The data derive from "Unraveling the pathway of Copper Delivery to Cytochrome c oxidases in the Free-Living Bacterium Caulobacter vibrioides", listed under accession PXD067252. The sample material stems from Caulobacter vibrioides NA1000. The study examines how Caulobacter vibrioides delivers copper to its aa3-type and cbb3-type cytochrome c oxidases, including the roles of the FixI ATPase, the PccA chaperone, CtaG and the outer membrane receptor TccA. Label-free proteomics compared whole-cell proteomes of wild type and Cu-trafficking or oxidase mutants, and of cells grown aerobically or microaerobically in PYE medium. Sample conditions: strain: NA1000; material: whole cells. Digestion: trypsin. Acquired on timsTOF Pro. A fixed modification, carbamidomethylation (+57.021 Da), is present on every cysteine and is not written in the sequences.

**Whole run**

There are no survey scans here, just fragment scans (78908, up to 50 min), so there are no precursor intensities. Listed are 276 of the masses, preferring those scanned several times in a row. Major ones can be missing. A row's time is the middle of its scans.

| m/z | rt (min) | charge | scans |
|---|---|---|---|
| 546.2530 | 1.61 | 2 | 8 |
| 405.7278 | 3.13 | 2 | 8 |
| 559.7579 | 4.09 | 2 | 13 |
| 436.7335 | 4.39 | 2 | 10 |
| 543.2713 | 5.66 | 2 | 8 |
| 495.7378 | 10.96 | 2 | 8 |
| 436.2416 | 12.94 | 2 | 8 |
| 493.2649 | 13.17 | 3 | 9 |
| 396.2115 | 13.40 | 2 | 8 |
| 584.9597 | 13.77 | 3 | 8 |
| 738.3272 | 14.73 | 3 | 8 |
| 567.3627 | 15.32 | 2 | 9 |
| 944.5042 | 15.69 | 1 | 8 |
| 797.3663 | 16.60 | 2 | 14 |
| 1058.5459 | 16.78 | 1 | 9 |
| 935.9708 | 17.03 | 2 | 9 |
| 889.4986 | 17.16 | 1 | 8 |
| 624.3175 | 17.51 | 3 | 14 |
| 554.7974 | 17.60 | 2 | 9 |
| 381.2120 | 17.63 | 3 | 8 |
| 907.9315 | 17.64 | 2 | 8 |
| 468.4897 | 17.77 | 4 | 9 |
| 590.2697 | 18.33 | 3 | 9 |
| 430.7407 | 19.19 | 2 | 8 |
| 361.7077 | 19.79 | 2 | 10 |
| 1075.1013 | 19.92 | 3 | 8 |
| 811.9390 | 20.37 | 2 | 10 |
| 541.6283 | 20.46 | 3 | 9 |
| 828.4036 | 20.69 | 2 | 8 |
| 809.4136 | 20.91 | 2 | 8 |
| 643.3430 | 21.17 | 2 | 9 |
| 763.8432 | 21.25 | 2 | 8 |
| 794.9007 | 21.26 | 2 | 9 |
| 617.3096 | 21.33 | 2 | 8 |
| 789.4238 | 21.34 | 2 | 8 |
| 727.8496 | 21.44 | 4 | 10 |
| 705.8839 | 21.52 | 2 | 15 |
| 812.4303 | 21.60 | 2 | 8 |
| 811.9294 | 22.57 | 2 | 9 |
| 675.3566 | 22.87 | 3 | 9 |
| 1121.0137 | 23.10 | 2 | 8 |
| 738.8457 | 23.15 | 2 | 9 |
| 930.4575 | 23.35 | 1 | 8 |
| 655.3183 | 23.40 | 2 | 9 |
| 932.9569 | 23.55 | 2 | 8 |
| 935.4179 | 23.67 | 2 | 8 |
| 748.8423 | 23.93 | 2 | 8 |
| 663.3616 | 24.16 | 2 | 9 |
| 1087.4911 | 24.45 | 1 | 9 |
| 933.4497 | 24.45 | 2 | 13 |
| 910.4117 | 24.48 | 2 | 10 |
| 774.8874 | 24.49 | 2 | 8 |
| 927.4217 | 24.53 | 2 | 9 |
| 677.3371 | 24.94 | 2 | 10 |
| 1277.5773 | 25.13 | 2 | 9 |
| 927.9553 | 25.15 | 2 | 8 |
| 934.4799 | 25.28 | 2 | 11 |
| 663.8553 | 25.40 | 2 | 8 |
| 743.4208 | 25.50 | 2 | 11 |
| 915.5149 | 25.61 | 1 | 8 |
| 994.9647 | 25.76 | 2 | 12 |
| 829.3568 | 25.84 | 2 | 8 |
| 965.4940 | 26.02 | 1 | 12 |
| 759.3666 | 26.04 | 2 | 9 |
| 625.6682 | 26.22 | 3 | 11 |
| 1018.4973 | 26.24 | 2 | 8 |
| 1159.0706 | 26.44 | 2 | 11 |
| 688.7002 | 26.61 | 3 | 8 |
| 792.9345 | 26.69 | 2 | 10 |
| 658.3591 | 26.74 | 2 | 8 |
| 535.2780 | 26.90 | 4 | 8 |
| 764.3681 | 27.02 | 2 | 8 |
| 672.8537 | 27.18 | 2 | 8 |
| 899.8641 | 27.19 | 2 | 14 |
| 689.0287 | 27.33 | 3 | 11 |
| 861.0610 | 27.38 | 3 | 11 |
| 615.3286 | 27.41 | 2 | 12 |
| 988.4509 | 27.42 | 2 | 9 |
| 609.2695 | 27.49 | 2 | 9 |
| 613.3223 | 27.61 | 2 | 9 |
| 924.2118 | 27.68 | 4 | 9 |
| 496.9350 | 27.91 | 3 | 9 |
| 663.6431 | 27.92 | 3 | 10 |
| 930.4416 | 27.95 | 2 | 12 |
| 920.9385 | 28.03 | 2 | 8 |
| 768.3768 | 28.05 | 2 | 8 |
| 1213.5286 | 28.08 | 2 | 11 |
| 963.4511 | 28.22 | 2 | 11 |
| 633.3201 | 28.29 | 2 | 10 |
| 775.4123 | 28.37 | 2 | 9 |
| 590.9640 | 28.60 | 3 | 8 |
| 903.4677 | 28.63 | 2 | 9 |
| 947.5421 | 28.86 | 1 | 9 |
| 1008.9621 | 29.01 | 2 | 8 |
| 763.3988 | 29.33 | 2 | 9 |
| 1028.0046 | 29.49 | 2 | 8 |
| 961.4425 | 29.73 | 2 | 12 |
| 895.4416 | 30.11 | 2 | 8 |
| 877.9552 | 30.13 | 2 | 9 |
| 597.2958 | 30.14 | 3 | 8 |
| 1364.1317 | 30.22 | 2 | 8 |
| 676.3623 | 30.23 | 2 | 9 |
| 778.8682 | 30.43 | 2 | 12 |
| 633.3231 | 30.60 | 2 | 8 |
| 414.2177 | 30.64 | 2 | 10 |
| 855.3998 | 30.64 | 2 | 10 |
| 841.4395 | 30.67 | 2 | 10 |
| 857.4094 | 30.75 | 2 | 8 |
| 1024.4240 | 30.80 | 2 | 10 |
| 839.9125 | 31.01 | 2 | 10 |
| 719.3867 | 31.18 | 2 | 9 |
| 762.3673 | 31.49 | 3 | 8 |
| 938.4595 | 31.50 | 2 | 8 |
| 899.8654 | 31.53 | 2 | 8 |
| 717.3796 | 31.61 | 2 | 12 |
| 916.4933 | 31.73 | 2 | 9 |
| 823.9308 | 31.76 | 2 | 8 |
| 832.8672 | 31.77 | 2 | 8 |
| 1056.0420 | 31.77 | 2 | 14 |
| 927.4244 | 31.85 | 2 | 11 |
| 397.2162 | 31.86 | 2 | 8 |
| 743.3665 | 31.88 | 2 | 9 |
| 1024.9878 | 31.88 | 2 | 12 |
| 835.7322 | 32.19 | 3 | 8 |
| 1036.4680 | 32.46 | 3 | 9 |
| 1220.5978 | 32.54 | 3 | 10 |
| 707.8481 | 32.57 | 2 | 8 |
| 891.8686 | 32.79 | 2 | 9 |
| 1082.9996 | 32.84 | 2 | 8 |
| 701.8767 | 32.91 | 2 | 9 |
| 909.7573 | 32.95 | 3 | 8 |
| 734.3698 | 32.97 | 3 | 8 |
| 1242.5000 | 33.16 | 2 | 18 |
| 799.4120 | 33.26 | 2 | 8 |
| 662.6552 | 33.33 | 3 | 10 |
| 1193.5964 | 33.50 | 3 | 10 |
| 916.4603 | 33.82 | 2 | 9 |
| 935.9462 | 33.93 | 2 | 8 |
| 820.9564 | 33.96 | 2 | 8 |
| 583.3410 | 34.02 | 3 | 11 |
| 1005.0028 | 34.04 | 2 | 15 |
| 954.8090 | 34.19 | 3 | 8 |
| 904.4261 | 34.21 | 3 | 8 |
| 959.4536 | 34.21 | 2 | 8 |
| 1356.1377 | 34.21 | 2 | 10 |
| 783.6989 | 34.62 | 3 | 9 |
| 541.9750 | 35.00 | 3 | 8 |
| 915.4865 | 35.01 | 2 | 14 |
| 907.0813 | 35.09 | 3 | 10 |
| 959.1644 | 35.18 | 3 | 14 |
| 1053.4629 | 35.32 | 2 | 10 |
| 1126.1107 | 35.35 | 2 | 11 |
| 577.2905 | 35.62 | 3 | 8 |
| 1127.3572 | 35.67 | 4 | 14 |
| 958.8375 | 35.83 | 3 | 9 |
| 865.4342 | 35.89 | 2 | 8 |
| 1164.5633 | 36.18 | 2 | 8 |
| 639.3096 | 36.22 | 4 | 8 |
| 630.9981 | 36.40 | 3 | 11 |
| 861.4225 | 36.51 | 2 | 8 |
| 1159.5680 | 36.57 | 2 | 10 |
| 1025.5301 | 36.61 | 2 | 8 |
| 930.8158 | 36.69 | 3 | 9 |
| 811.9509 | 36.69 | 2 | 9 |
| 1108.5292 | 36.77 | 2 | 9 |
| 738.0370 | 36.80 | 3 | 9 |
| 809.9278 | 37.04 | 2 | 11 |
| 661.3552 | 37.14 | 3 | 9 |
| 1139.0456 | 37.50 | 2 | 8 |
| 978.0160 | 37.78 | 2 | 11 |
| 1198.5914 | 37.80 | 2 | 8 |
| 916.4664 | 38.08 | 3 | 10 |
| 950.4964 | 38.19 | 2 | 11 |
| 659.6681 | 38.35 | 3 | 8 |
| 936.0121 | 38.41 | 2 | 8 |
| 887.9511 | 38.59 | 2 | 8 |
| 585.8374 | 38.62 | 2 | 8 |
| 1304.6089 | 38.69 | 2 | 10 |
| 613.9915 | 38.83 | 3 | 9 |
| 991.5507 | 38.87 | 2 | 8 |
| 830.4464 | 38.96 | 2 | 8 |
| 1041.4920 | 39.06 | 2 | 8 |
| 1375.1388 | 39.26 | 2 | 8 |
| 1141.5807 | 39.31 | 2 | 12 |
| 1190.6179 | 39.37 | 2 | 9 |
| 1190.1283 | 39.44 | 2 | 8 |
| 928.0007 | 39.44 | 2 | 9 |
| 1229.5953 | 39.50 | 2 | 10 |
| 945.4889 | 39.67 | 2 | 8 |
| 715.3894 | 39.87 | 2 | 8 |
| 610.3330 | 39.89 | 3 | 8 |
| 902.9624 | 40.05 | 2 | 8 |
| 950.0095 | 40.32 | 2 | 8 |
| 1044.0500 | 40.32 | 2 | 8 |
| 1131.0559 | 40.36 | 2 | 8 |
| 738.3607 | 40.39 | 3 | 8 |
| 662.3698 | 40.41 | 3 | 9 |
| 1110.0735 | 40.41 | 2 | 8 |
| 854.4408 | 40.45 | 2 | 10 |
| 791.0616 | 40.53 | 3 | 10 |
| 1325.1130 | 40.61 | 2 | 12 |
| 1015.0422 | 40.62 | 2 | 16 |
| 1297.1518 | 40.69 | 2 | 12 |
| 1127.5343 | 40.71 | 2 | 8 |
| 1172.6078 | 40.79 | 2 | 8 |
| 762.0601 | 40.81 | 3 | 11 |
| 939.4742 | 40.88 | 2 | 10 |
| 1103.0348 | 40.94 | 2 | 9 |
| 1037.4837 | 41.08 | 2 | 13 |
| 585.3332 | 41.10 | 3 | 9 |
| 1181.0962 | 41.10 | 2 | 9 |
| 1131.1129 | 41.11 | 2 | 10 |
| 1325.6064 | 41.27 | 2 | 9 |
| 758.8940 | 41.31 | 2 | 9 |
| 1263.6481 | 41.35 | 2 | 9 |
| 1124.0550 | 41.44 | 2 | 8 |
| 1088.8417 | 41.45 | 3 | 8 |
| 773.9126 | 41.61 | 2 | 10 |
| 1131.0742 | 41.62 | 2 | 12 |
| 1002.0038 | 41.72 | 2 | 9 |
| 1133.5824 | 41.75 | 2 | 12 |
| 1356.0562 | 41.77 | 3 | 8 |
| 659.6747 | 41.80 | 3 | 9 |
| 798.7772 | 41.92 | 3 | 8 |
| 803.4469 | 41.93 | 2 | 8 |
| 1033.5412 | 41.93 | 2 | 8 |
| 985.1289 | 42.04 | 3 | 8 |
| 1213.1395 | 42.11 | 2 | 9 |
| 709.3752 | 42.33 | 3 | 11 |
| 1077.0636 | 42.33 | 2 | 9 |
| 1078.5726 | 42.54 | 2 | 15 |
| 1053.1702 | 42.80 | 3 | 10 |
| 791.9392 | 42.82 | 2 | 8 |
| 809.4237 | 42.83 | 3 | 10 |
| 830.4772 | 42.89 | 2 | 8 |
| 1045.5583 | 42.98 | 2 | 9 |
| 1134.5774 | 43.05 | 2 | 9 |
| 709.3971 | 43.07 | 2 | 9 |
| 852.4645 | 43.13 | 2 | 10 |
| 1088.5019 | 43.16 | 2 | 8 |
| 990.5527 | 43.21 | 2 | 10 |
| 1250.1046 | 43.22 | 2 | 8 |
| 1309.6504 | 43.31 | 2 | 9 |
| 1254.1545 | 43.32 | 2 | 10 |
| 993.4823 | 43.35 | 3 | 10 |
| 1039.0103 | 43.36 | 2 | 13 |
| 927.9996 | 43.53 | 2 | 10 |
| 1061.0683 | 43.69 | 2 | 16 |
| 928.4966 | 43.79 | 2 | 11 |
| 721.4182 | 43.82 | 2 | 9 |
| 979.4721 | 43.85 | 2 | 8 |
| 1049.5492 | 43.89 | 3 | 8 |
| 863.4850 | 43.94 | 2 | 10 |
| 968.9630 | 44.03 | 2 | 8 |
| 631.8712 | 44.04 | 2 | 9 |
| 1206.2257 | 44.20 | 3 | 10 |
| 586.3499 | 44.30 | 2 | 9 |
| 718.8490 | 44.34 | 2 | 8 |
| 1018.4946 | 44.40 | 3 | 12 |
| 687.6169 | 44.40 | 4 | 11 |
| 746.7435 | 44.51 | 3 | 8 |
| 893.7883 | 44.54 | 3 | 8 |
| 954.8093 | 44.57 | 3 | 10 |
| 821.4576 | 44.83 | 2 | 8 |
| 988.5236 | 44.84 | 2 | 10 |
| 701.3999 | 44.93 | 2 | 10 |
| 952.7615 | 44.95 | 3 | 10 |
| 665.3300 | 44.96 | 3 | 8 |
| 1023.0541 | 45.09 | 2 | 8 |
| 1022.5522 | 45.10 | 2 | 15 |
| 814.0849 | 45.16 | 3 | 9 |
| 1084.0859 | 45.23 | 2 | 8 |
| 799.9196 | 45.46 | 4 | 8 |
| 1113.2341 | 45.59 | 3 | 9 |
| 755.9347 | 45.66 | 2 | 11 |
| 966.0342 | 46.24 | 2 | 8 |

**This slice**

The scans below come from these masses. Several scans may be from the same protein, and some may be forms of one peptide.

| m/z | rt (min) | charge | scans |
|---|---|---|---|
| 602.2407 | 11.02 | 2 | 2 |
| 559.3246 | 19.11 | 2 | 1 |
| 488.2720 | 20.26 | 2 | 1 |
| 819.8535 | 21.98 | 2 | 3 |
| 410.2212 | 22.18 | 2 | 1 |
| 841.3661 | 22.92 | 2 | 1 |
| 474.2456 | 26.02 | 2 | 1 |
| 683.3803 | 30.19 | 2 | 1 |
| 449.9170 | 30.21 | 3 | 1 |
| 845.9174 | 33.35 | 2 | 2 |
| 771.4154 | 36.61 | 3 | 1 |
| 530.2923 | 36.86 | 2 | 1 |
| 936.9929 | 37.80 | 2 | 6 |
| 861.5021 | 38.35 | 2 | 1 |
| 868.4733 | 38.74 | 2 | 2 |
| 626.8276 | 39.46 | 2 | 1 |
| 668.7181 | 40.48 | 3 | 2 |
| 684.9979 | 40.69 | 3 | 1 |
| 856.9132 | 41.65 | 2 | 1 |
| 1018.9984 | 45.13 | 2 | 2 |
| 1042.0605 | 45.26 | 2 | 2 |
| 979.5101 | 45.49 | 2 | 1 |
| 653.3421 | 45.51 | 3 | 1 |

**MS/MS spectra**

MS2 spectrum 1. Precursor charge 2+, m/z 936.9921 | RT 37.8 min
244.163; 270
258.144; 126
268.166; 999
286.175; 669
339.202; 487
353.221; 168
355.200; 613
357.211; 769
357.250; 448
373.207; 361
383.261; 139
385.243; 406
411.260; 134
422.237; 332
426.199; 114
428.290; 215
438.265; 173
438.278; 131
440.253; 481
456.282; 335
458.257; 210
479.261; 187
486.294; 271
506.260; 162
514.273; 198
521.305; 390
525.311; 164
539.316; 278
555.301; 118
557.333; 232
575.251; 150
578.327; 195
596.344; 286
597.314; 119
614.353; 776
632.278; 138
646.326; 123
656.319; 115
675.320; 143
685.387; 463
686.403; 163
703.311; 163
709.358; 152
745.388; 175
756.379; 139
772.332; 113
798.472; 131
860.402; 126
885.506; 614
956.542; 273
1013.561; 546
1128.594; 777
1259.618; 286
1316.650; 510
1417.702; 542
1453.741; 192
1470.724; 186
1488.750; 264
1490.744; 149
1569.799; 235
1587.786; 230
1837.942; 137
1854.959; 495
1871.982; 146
Candidate sequences: {"VSVVATGMDGASIAQIEPK": "99%"}
Protein: Cell division protein FtsZ (ftsZ, B8H080)
Ion assignments: {"244.163": "y2", "373.207": "y3", "486.294": "y4", "685.387": "y6", "798.472": "y7", "885.506": "y8", "956.542": "y9", "1013.561": "y10", "1128.594": "y11", "1316.650": "y13", "1417.702": "y14", "709.358": "y14(2+)", "1488.750": "y15", "1587.786": "y16", "286.175": "b3", "385.243": "b4", "456.282": "b5", "557.333": "b6", "614.353": "b7", "745.388": "b8", "860.402": "b9", "1259.618": "b14", "355.200": "y3-H2O", "597.314": "y5-NH3", "1470.724": "y15-H2O", "1569.799": "y16-H2O", "268.166": "b3-H2O", "438.265": "b5-H2O", "539.316": "b6-H2O", "596.344": "b7-H2O", "357.250": "a4", "357.211": "internal-SVVA"}

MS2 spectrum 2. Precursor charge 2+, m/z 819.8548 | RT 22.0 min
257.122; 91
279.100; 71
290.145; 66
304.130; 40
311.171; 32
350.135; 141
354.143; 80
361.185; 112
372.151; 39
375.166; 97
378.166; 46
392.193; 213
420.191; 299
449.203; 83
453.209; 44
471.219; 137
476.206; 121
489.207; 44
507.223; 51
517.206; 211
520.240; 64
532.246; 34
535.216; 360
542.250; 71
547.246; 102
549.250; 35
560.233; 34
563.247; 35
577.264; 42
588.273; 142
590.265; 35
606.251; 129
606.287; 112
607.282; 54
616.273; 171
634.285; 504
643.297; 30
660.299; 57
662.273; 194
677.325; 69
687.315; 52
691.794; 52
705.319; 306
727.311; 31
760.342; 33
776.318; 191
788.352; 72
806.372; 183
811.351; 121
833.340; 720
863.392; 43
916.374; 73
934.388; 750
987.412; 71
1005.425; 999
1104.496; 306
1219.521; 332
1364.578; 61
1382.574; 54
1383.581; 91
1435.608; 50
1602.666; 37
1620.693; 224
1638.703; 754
Candidate sequences: {"GGAAYDVATGNDADADR": "99%"}
Protein: Phosphoglucomutase (CCNA_00083, A0A0H3C2P3)
Ion assignments: {"290.145": "y2", "361.185": "y3", "476.206": "y4", "547.246": "y5", "662.273": "y6", "776.318": "y7", "833.340": "y8", "934.388": "y9", "1005.425": "y10", "1104.496": "y11", "1219.521": "y12", "1382.574": "y13", "691.794": "y13(2+)", "727.311": "y14(2+)", "257.122": "b4", "420.191": "b5", "535.216": "b6", "634.285": "b7", "705.319": "b8", "806.372": "b9", "863.392": "b10", "916.374": "y9-H2O", "987.412": "y10-H2O", "1364.578": "y13-H2O", "1435.608": "y14-H2O", "517.206": "b6-H2O", "616.273": "b7-H2O", "687.315": "b8-H2O", "788.352": "b9-H2O", "392.193": "a5", "507.223": "a6", "606.287": "a7", "677.325": "a8", "811.351": "p-NH3(2+)", "1638.703": "p", "279.100": "internal-YD", "350.135": "internal-AYD", "378.166": "internal-YDV", "449.203": "internal-AYDV", "1383.581": "y13 M+1"}

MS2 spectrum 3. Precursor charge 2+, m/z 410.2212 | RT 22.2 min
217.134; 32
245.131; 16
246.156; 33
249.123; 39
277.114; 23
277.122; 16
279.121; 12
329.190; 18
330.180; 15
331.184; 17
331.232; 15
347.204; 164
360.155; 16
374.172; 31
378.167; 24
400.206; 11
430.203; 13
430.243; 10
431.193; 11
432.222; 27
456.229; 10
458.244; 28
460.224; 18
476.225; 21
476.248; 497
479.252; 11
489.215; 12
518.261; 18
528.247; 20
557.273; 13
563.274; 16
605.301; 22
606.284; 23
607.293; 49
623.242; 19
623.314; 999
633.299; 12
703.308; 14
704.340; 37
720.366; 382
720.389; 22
Candidate sequences: {"VPFETAR": "99%"}
Protein: Phosphoglucomutase (CCNA_00083, A0A0H3C2P3)
Ion assignments: {"246.156": "y2", "347.204": "y3", "476.248": "y4", "623.314": "y5", "720.366": "y6", "329.190": "y3-H2O", "330.180": "y3-NH3", "605.301": "y5-H2O", "606.284": "y5-NH3", "217.134": "internal-PF-CO", "245.131": "internal-PF", "360.155": "internal-FET-H2O", "374.172": "internal-PFE", "378.167": "internal-FET"}

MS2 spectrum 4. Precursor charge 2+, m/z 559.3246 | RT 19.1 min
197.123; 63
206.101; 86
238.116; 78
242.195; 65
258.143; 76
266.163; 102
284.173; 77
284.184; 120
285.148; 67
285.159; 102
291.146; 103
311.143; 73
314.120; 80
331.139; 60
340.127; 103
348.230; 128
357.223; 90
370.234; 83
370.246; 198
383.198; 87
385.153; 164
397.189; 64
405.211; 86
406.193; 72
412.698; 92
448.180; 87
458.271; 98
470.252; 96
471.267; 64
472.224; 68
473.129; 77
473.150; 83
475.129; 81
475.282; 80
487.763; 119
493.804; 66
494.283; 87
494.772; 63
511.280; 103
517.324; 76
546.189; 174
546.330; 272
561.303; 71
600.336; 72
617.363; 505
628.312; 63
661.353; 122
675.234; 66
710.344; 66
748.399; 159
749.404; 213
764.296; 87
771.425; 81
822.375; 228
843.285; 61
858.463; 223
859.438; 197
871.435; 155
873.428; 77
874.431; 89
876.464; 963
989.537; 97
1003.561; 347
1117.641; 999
Candidate sequences: {"LKQMAAQLSK": "99%"}
Protein: HTH tetR-type domain-containing protein (CCNA_00529, A0A0H3C4W5)
Ion assignments: {"475.282": "y4", "546.330": "y5", "617.363": "y6", "748.399": "y7", "876.464": "y8", "370.246": "b3", "771.425": "b7", "600.336": "y6-NH3", "858.463": "y8-H2O", "859.438": "y8-NH3", "1117.641": "p"}

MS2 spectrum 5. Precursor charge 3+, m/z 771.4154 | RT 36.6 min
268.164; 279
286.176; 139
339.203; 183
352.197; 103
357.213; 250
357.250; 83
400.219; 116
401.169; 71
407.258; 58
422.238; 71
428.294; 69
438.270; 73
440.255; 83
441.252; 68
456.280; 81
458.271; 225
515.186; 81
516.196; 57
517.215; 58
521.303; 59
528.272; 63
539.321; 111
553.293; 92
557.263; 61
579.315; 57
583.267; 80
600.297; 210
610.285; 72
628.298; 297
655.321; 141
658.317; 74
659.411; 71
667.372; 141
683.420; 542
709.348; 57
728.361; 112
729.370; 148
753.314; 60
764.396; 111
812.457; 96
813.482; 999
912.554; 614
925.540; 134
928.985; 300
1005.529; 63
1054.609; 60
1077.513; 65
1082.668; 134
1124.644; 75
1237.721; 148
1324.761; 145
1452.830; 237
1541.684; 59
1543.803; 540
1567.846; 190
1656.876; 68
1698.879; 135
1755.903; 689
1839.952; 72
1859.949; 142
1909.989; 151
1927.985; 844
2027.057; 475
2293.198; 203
Relative to scan 1, the neutral mass is about 439.25 Da heavier. Shared peaks include scan 1's b3 and b5. Moved by the same mass: scan 1's y2 to 683.420 (y6 here), y3 to 812.457 (y7 here), y4 to 925.540 (y8 here), y6 to 1124.644 (y10 here), y7 to 1237.721 (y11 here).
Candidate sequences: {"VSVVATGMDGASIAQIEPKPVSR": "99%"}
Protein: Cell division protein FtsZ (ftsZ, B8H080)
Ion assignments: {"458.271": "y4", "683.420": "y6", "812.457": "y7", "925.540": "y8", "1124.644": "y10", "1237.721": "y11", "1324.761": "y12", "1452.830": "y14", "1567.846": "y15", "1698.879": "y16", "1755.903": "y17", "928.985": "y18(2+)", "1927.985": "y19", "2027.057": "y20", "286.176": "b3", "456.280": "b5", "440.255": "y4-H2O", "441.252": "y4-NH3", "1839.952": "y18-NH3", "1909.989": "y19-H2O", "1005.529": "y20-NH3(2+)", "268.164": "b3-H2O", "438.270": "b5-H2O", "539.321": "b6-H2O", "357.213": "internal-SVVA", "400.219": "internal-SIAQ"}

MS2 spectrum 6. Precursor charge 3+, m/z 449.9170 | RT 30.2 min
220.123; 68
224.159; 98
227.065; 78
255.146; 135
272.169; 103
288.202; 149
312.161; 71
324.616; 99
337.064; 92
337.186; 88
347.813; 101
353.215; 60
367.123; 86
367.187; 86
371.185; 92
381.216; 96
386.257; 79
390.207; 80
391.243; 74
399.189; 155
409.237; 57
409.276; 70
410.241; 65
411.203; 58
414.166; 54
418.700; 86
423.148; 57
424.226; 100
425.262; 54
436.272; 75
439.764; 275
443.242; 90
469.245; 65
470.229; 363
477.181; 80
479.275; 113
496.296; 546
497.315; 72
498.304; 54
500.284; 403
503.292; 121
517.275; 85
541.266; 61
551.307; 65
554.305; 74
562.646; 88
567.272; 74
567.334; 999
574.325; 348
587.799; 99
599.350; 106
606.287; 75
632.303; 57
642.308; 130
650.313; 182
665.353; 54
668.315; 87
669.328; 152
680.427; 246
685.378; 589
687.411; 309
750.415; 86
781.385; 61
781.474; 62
Candidate sequences: {"ALT(-18.01)DSPTLAAHLR": "35%", "ALTDS(-18.01)PTLAAHLR": "30%", "ALTD(-18.01)SPTLAAHLR": "20%"}
Protein: RNA polymerase sigma-54 factor (rpoN, Q03408)
Ion assignments (best match): {"288.202": "y2", "425.262": "y3", "496.296": "y4", "567.334": "y5", "680.427": "y6", "781.474": "y7", "391.243": "y7(2+)", "439.764": "y8(2+)", "470.229": "b5", "567.272": "b6", "668.315": "b7", "479.275": "y4-NH3", "650.313": "b7-H2O", "399.189": "internal-LT(-18.01)DS"}

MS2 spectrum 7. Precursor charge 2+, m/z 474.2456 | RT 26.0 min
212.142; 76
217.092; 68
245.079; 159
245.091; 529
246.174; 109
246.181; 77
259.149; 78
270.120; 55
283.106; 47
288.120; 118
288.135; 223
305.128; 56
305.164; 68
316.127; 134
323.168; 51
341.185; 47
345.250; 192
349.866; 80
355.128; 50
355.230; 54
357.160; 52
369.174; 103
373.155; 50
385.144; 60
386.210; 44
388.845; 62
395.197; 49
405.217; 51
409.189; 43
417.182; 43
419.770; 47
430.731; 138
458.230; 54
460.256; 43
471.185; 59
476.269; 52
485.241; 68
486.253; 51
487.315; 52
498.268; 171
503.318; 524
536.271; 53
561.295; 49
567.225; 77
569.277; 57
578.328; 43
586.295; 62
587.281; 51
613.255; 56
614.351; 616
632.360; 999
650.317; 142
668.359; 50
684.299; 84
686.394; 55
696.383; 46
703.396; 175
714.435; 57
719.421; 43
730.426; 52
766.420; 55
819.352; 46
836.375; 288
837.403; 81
Candidate sequences: no confident match

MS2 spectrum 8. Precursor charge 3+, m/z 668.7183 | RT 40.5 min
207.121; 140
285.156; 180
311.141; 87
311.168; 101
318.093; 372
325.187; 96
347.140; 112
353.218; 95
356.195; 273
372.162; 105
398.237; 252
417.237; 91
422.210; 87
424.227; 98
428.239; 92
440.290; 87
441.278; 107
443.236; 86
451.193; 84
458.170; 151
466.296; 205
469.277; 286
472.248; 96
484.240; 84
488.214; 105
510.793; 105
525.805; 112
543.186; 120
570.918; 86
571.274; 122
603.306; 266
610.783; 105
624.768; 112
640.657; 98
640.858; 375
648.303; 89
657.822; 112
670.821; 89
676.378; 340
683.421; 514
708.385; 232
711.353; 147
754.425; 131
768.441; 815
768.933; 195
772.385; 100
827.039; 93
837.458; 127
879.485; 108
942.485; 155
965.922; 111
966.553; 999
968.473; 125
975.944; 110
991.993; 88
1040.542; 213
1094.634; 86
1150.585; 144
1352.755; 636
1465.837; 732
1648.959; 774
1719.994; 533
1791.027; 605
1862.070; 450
Candidate sequences: {"AAAAALALAADKPWPQVALR": "99%"}
Protein: HTH tetR-type domain-containing protein (CCNA_00529, A0A0H3C4W5)
Ion assignments: {"683.421": "y6", "966.553": "y8", "640.858": "y11(2+)", "676.378": "y12(2+)", "768.441": "y14(2+)", "1648.959": "y15", "1719.994": "y16", "1791.027": "y17", "1862.070": "y18", "285.156": "b4", "356.195": "b5", "469.277": "b6", "441.278": "y4-NH3", "510.793": "b12-H2O(2+)", "325.187": "internal-PQV"}

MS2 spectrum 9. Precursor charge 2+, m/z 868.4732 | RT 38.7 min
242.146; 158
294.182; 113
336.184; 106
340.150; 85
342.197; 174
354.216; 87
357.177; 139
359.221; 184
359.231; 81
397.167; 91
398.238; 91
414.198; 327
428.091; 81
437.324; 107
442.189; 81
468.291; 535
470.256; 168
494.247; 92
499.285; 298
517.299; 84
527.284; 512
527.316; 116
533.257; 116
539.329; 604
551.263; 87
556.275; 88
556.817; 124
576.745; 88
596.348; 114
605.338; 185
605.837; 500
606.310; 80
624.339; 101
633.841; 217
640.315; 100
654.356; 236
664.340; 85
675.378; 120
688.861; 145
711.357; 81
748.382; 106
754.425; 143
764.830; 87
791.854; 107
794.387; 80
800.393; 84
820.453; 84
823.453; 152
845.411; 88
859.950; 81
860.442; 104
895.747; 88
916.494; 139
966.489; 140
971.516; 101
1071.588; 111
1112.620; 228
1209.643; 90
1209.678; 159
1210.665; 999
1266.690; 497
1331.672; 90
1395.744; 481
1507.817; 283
Candidate sequences: {"IDIQGPPVYVDAPPVR": "99%"}
Protein: Uncharacterized protein (CCNA_02523, A0A0H3CA02)
Ion assignments: {"468.291": "y4", "539.329": "y5", "654.356": "y6", "916.494": "y8", "1112.620": "y10", "556.817": "y10(2+)", "1209.678": "y11", "605.338": "y11(2+)", "1266.690": "y12", "633.841": "y12(2+)", "1507.817": "y14", "754.425": "y14(2+)", "342.197": "b3", "470.256": "b4", "527.284": "b5", "624.339": "b6", "820.453": "b8", "354.216": "y3-NH3", "499.285": "y9-H2O(2+)", "688.861": "y13-H2O(2+)", "966.489": "b9-NH3", "859.950": "p-NH3(2+)", "294.182": "internal-PPV", "357.177": "internal-DIQ", "414.198": "internal-DIQG"}

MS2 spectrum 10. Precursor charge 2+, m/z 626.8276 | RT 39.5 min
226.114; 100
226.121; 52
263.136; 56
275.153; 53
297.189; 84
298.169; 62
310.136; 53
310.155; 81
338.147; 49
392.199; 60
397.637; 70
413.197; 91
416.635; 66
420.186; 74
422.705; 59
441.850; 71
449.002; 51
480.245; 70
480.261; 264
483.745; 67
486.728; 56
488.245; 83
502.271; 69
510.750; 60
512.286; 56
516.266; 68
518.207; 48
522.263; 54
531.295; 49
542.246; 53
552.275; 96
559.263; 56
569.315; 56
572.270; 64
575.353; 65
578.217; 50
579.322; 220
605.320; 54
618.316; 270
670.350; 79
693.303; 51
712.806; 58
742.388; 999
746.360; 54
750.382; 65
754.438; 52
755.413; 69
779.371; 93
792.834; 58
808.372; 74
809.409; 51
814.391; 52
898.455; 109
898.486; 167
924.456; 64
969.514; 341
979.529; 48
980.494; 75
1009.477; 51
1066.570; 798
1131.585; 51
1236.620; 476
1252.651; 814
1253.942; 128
Candidate sequences: {"WPAGVYVSAFR": "99%"}
Protein: Cystine transport system permease protein (CCNA_01507, A0A0H3C842)
Ion assignments: {"480.261": "y4", "579.322": "y5", "742.388": "y6", "898.486": "y8", "969.514": "y9", "1066.570": "y10", "618.316": "p-NH3(2+)", "1252.651": "p"}

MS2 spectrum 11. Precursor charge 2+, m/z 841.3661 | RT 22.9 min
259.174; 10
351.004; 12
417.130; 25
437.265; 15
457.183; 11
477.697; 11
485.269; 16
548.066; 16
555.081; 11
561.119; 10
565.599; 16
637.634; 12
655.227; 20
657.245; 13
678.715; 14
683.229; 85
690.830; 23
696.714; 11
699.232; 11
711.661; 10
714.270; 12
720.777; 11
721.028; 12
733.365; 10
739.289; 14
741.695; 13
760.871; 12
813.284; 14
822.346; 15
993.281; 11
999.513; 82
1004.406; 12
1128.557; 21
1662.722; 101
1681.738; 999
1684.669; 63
Candidate sequences: {"DEGDHEPAVEVEAER": "90%"}
Protein: RNA polymerase sigma-54 factor (rpoN, Q03408)
Ion assignments: {"999.513": "y9", "1128.557": "y10", "690.830": "y12(2+)", "417.130": "b4", "683.229": "b6", "1681.738": "p"}

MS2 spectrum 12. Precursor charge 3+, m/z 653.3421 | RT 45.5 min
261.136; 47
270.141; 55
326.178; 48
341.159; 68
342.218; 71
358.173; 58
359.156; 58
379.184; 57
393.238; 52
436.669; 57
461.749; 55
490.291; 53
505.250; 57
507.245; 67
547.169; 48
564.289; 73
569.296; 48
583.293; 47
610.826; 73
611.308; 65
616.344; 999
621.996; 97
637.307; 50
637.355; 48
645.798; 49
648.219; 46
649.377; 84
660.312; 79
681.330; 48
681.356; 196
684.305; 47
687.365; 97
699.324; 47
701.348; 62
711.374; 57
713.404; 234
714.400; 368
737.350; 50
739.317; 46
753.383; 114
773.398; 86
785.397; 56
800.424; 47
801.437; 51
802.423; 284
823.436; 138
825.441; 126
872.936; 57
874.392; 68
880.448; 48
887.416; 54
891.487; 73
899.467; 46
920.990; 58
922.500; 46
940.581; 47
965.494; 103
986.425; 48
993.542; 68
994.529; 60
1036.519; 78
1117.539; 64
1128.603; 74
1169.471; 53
Candidate sequences: {"IGADPLGGAAVAYWGAIAER": "90%"}
Protein: Phosphoglucomutase (CCNA_00083, A0A0H3C2P3)
Ion assignments: {"616.344": "y6", "802.423": "y7", "965.494": "y8", "1036.519": "y9", "801.437": "y16(2+)", "681.356": "b8", "823.436": "b10", "922.500": "b11", "993.542": "b12", "358.173": "y3-NH3", "785.397": "y7-NH3", "687.365": "y14-H2O(2+)"}

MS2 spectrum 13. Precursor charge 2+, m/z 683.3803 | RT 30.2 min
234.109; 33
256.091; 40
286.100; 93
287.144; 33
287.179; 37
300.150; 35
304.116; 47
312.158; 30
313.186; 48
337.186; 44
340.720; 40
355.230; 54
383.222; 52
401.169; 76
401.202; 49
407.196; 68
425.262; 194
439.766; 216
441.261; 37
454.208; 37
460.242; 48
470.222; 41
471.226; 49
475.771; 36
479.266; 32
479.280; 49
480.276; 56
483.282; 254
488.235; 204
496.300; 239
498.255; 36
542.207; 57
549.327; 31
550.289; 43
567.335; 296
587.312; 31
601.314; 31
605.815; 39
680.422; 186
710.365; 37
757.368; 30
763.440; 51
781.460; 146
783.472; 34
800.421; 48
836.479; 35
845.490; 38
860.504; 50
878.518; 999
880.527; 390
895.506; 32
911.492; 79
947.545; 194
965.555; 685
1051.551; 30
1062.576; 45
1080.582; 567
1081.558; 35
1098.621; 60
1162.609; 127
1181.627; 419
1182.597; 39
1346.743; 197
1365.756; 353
Candidate sequences: {"ALTDSPTLAAHLR": "99%"}
Protein: RNA polymerase sigma-54 factor (rpoN, Q03408)
Ion assignments: {"425.262": "y3", "496.300": "y4", "567.335": "y5", "680.422": "y6", "781.460": "y7", "878.518": "y8", "439.766": "y8(2+)", "965.555": "y9", "483.282": "y9(2+)", "1080.582": "y10", "1181.627": "y11", "401.202": "b4", "488.235": "b5", "479.266": "y4-NH3", "860.504": "y8-H2O", "947.545": "y9-H2O", "1062.576": "y10-H2O", "470.222": "b5-H2O", "587.312": "b12-H2O(2+)", "460.242": "a5", "1365.756": "p", "304.116": "internal-TDS", "401.169": "internal-TDSP"}

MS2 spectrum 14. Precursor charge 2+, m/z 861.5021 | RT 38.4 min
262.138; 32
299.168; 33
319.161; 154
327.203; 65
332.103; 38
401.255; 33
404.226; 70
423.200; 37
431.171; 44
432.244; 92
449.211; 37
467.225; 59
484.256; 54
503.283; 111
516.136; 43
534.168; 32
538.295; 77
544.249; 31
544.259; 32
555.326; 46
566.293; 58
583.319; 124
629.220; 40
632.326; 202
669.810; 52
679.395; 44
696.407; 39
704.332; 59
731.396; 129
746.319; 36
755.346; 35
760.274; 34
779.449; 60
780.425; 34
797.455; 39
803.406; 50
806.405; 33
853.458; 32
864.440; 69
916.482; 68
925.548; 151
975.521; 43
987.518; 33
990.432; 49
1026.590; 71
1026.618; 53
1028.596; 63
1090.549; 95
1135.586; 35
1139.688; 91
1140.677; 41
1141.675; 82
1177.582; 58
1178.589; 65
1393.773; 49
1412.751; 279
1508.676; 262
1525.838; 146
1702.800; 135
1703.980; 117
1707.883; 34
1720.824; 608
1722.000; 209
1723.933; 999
Candidate sequences: {"QGQGLVITPQLQQAIK": "90%"}
Protein: RNA polymerase sigma-54 factor (rpoN, Q03408)
Ion assignments: {"925.548": "y8", "1026.590": "y9", "1139.688": "y10", "484.256": "b5", "583.319": "b6", "696.407": "b7", "797.455": "b8", "467.225": "b5-NH3", "566.293": "b6-NH3", "779.449": "b8-H2O", "780.425": "b8-NH3", "555.326": "a6", "1722.000": "p"}
Likely interfering peptide: VINGCSDLMVEALGDK, 2+, precursor 860.92. Ions: y3 319.161, b3 327.203, y4 432.244, y5 503.283, b5 544.259, y6 632.326, y7 731.396, b7 746.319, y9 975.521, y10 1090.549, y11 1177.582, y14 1508.676

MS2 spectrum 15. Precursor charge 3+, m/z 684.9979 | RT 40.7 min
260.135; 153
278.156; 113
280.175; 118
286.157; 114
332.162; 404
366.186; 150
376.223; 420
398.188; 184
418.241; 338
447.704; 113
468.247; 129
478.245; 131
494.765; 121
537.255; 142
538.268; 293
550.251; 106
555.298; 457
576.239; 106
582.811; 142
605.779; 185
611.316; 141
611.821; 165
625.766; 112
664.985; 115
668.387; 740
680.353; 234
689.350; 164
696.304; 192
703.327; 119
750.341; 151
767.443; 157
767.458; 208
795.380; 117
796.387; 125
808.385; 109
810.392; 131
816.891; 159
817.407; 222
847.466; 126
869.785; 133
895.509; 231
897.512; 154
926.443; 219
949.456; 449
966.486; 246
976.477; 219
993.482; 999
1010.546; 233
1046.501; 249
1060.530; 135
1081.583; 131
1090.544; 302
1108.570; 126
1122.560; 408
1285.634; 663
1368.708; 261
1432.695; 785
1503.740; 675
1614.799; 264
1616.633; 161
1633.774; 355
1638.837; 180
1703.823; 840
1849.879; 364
Candidate sequences: {"TTFAEAFGM(+15.99)ADQVLHSGVR": "99%"}
Protein: Cell division protein FtsZ (ftsZ, B8H080)
Ion assignments: {"418.241": "y4", "555.298": "y5", "278.156": "y5(2+)", "668.387": "y6", "767.458": "y7", "895.509": "y8", "1010.546": "y9", "1081.583": "y10", "1285.634": "y12", "1432.695": "y13", "1503.740": "y14", "816.891": "y15(2+)", "1703.823": "y16", "976.477": "y18(2+)", "550.251": "b5", "538.268": "y5-NH3", "1368.708": "y13-CH4SO", "1614.799": "y15-H2O", "808.385": "y15-NH3(2+)", "332.162": "b3-H2O", "750.341": "b7-H2O"}

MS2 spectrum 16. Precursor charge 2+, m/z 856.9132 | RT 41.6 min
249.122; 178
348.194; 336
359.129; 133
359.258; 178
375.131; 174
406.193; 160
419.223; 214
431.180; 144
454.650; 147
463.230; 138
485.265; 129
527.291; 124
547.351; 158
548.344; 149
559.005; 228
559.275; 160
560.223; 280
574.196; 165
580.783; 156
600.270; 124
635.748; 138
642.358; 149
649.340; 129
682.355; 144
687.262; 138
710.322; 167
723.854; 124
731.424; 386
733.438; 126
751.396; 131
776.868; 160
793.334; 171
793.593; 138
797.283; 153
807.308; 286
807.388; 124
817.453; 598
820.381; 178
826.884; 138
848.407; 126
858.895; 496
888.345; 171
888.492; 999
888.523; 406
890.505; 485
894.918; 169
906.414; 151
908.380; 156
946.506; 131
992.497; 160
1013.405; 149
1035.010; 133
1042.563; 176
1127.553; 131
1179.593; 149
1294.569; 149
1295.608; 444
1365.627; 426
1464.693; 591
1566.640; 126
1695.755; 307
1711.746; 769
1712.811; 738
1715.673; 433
Candidate sequences: {"TFVADCMASANWLVK": "90%"}
Protein: RNA polymerase sigma-54 factor (rpoN, Q03408)
Ion assignments: {"359.258": "y3", "817.453": "y7", "888.492": "y8", "1294.569": "y11", "1365.627": "y12", "1464.693": "y13", "249.122": "b2", "348.194": "b3", "419.223": "b4", "642.358": "y5-NH3", "723.854": "y13-H2O(2+)", "807.308": "b7-H2O", "848.407": "p-NH3(2+)", "1712.811": "p"}

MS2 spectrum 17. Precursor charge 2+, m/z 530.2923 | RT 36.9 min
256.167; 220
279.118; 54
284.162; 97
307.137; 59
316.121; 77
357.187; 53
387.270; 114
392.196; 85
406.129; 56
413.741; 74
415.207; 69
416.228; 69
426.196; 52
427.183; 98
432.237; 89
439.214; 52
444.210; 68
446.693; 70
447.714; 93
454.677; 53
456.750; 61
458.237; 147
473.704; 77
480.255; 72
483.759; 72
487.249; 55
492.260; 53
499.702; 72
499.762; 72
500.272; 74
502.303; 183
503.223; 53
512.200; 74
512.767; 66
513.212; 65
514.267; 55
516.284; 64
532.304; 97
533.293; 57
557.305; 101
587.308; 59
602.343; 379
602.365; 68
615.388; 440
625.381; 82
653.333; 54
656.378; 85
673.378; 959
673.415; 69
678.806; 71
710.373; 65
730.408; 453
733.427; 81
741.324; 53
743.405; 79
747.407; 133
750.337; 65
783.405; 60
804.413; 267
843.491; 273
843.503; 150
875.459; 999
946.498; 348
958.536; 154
Candidate sequences: {"LAAMAAVWAR": "99%"}
Protein: HTH tetR-type domain-containing protein (CCNA_00529, A0A0H3C4W5)
Ion assignments: {"432.237": "y3", "602.343": "y5", "673.378": "y6", "804.413": "y7", "875.459": "y8", "946.498": "y9", "256.167": "b3", "415.207": "y3-NH3"}

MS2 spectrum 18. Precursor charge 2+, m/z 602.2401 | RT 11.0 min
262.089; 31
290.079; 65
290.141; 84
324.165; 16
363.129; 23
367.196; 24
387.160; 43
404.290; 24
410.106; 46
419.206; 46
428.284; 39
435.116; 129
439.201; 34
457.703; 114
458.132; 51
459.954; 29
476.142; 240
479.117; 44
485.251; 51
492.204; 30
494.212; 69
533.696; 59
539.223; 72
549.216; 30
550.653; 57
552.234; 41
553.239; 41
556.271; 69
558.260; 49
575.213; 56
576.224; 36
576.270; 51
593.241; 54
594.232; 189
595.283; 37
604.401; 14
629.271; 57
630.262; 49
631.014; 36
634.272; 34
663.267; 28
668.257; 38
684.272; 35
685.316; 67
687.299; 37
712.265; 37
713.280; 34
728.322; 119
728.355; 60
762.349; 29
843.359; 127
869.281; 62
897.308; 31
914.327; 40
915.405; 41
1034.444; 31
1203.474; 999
Candidate sequences: {"CEADVHSDDR": "99%"}
Protein: RNA polymerase sigma-54 factor (rpoN, Q03408)
Ion assignments: {"290.141": "y2", "492.204": "y4", "629.271": "y5", "728.322": "y6", "843.359": "y7", "457.703": "y8(2+)", "290.079": "b2", "476.142": "b4", "575.213": "b5", "712.265": "b6", "914.327": "b8", "387.160": "y3-H2O", "458.132": "b4-H2O", "262.089": "a2", "684.272": "a6", "593.241": "p-H2O(2+)", "324.165": "internal-VHS"}

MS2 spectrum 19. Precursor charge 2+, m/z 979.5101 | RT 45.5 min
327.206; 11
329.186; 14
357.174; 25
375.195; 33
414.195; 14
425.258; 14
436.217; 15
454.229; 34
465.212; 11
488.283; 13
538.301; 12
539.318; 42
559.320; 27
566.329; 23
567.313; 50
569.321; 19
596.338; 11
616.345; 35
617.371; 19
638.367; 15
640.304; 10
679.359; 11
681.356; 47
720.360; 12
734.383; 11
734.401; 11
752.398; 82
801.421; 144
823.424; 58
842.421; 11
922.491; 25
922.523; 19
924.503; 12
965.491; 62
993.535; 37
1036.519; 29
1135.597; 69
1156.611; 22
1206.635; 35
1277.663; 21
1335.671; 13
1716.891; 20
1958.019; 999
The same neutral mass as scan 12, in a different charge state and at about the same time. Shared peaks include scan 12's b8, b10, b11, b12, y6, y8, y9 and y16(2+).
Candidate sequences: {"IGADPLGGAAVAYWGAIAER": "99%"}
Protein: Phosphoglucomutase (CCNA_00083, A0A0H3C2P3)
Ion assignments: {"375.195": "y3", "488.283": "y4", "559.320": "y5", "616.345": "y6", "965.491": "y8", "1036.519": "y9", "1135.597": "y10", "1206.635": "y11", "1277.663": "y12", "801.421": "y16(2+)", "1716.891": "y17", "357.174": "b4", "454.229": "b5", "567.313": "b6", "681.356": "b8", "752.398": "b9", "823.424": "b10", "922.491": "b11", "993.535": "b12", "1156.611": "b13", "436.217": "b5-H2O", "734.383": "b9-H2O", "539.318": "a6", "1958.019": "p"}

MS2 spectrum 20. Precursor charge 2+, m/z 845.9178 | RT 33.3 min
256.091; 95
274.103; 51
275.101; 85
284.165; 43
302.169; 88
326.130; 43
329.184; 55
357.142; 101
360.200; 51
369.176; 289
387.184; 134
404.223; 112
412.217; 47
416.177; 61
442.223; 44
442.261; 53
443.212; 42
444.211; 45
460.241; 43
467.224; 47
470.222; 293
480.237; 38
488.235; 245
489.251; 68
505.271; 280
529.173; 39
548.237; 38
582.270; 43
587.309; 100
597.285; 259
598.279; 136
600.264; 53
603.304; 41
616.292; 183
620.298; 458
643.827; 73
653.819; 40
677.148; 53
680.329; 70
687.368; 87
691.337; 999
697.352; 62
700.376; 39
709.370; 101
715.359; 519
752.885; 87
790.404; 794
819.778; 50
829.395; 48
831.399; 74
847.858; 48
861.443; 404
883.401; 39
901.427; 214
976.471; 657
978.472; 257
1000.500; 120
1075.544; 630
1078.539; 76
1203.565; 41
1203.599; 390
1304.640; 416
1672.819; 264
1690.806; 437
Candidate sequences: {"DASLTQVDAVADTTAGR": "99%"}
Protein: RNA polymerase sigma-54 factor (rpoN, Q03408)
Ion assignments: {"404.223": "y4", "505.271": "y5", "620.298": "y6", "691.337": "y7", "790.404": "y8", "861.443": "y9", "976.471": "y10", "1075.544": "y11", "1203.599": "y12", "1304.640": "y13", "709.370": "y14(2+)", "752.885": "y15(2+)", "274.103": "b3", "387.184": "b4", "488.235": "b5", "616.292": "b6", "715.359": "b7", "901.427": "b9", "1000.500": "b10", "643.827": "y13-H2O(2+)", "256.091": "b3-H2O", "369.176": "b4-H2O", "470.222": "b5-H2O", "598.279": "b6-H2O", "697.352": "b7-H2O", "460.241": "a5", "687.368": "a7", "302.169": "internal-SLT", "329.184": "internal-TQV", "444.211": "internal-TQVD"}

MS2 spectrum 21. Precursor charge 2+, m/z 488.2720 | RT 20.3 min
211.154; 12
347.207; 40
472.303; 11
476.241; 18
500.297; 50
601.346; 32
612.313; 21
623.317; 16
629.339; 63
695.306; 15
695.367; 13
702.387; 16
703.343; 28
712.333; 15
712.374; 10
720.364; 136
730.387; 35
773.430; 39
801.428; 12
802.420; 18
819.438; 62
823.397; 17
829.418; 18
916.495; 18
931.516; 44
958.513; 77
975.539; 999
Compared with scan 3, this peptide measures about 156.10 Da heavier. Shared peaks include scan 3's y3, y4, y5 and y6.
Candidate sequences: {"RVPFETAR": "99%"}
Protein: Phosphoglucomutase (CCNA_00083, A0A0H3C2P3)
Ion assignments: {"347.207": "y3", "476.241": "y4", "623.317": "y5", "720.364": "y6", "819.438": "y7", "500.297": "b4", "629.339": "b5", "730.387": "b6", "801.428": "b7", "703.343": "y6-NH3", "802.420": "y7-NH3", "612.313": "b5-NH3", "712.374": "b6-H2O", "472.303": "a4", "601.346": "a5", "702.387": "a6", "773.430": "a7", "975.539": "p"}

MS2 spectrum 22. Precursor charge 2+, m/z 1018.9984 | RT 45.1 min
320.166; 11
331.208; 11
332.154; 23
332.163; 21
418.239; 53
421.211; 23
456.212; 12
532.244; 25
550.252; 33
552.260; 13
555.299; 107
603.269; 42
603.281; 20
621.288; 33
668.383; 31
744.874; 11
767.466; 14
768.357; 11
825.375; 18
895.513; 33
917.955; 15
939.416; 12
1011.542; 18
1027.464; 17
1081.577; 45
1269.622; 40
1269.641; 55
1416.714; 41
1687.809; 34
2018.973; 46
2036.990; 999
Against scan 15, this peptide measures about 15.99 Da lighter. Recurring here: scan 15's b5, y4, y5, y6, y7, y8 and y10. Shifted by that mass: that scan's y12 to 1269.641, y13 to 1416.714, y16 to 1687.809.
Candidate sequences: {"TTFAEAFGMADQVLHSGVR": "99%"}
Protein: Cell division protein FtsZ (ftsZ, B8H080)
Ion assignments: {"331.208": "y3", "418.239": "y4", "555.299": "y5", "668.383": "y6", "767.466": "y7", "895.513": "y8", "1081.577": "y10", "1269.641": "y12", "1416.714": "y13", "1687.809": "y16", "917.955": "y17(2+)", "421.211": "b4", "550.252": "b5", "621.288": "b6", "768.357": "b7", "825.375": "b8", "1027.464": "b10", "332.163": "b3-H2O", "532.244": "b5-H2O", "603.281": "b6-H2O", "2036.990": "p"}

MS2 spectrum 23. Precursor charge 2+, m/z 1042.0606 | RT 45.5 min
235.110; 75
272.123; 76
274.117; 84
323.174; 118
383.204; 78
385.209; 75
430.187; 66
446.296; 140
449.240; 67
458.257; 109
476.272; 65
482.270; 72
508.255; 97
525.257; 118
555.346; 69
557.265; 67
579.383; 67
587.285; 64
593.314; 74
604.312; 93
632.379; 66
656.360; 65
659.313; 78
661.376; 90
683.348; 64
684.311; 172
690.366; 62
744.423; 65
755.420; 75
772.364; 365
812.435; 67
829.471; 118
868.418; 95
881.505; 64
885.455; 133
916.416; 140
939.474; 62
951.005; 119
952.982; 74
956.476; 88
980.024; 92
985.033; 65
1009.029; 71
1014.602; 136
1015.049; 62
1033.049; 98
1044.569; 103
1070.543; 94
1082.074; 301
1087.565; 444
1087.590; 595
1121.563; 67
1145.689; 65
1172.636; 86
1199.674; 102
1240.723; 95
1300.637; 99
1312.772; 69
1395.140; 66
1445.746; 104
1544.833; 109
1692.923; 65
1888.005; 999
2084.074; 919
Candidate sequences: {"ALMAAQ(+0.98)NAIANPLLDEVSLK": "75%", "something unlisted": "25%"}
Protein: Cell division protein FtsZ (ftsZ, B8H080), if the peptide is right
Ion assignments: {"446.296": "y4", "690.366": "y6", "587.285": "b6", "772.364": "b8", "885.455": "b9", "868.418": "b9-NH3", "1033.049": "p-H2O(2+)"}

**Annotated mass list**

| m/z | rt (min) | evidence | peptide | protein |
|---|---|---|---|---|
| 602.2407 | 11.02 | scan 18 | CEADVHSDDR | rpoN |
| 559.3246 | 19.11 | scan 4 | LKQMAAQLSK | HTH tetR-type domain-containing protein (A0A0H3C4W5) |
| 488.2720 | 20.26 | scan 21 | RVPFETAR | Phosphoglucomutase (A0A0H3C2P3) |
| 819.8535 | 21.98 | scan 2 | GGAAYDVATGNDADADR | Phosphoglucomutase (A0A0H3C2P3) |
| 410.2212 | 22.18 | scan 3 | VPFETAR | Phosphoglucomutase (A0A0H3C2P3) |
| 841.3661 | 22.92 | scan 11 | DEGDHEPAVEVEAER | rpoN |
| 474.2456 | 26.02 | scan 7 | not assigned | - |
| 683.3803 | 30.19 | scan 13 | ALTDSPTLAAHLR | rpoN |
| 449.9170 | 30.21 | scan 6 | ALT(-18.01)DSPTLAAHLR (site uncertain) | rpoN |
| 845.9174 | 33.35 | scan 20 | DASLTQVDAVADTTAGR | rpoN |
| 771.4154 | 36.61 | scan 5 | VSVVATGMDGASIAQIEPKPVSR | ftsZ |
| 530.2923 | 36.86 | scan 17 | LAAMAAVWAR | HTH tetR-type domain-containing protein (A0A0H3C4W5) |
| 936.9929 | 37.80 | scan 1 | VSVVATGMDGASIAQIEPK | ftsZ |
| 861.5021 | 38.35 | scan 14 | QGQGLVITPQLQQAIK | rpoN |
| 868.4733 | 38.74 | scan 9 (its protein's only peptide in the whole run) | IDIQGPPVYVDAPPVR | Uncharacterized protein (A0A0H3CA02) (rests on one peptide) |
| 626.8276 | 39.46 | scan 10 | WPAGVYVSAFR | Cystine transport system permease protein (A0A0H3C842) |
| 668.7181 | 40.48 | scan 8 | AAAAALALAADKPWPQVALR | HTH tetR-type domain-containing protein (A0A0H3C4W5) |
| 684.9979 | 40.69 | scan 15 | TTFAEAFGM(+15.99)ADQVLHSGVR | ftsZ |
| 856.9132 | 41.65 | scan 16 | TFVADCMASANWLVK | rpoN |
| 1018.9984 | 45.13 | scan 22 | TTFAEAFGMADQVLHSGVR | ftsZ |
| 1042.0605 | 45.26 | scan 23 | ALMAAQ(+0.98)NAIANPLLDEVSLK (uncertain) | ftsZ, if the peptide is right |
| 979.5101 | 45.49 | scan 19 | IGADPLGGAAVAYWGAIAER | Phosphoglucomutase (A0A0H3C2P3) |
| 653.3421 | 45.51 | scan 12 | IGADPLGGAAVAYWGAIAER | Phosphoglucomutase (A0A0H3C2P3) |

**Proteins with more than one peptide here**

- Scans 1, 5, 15 and 22: 3 peptides of Cell division protein FtsZ (ftsZ, B8H080). These scans cover residues 180-198 and 312-334 of its 508 residues. Scan 23 may belong here too.
- Scans 2, 3, 12, 19 and 21: 4 peptides of Phosphoglucomutase (CCNA_00083, A0A0H3C2P3). These scans cover residues 189-196, 228-247 and 293-309 of its 546 residues.
- Scans 4, 8 and 17: 3 peptides of HTH tetR-type domain-containing protein (CCNA_00529, A0A0H3C4W5). These scans cover residues 9-28, 132-141 and 164-173 of its 178 residues.
- Scans 6, 11, 13, 14, 16, 18 and 20: 6 peptides of RNA polymerase sigma-54 factor (rpoN, Q03408). These scans cover residues 11-26, 52-83, 132-144, 331-345 and 448-457 of its 497 residues.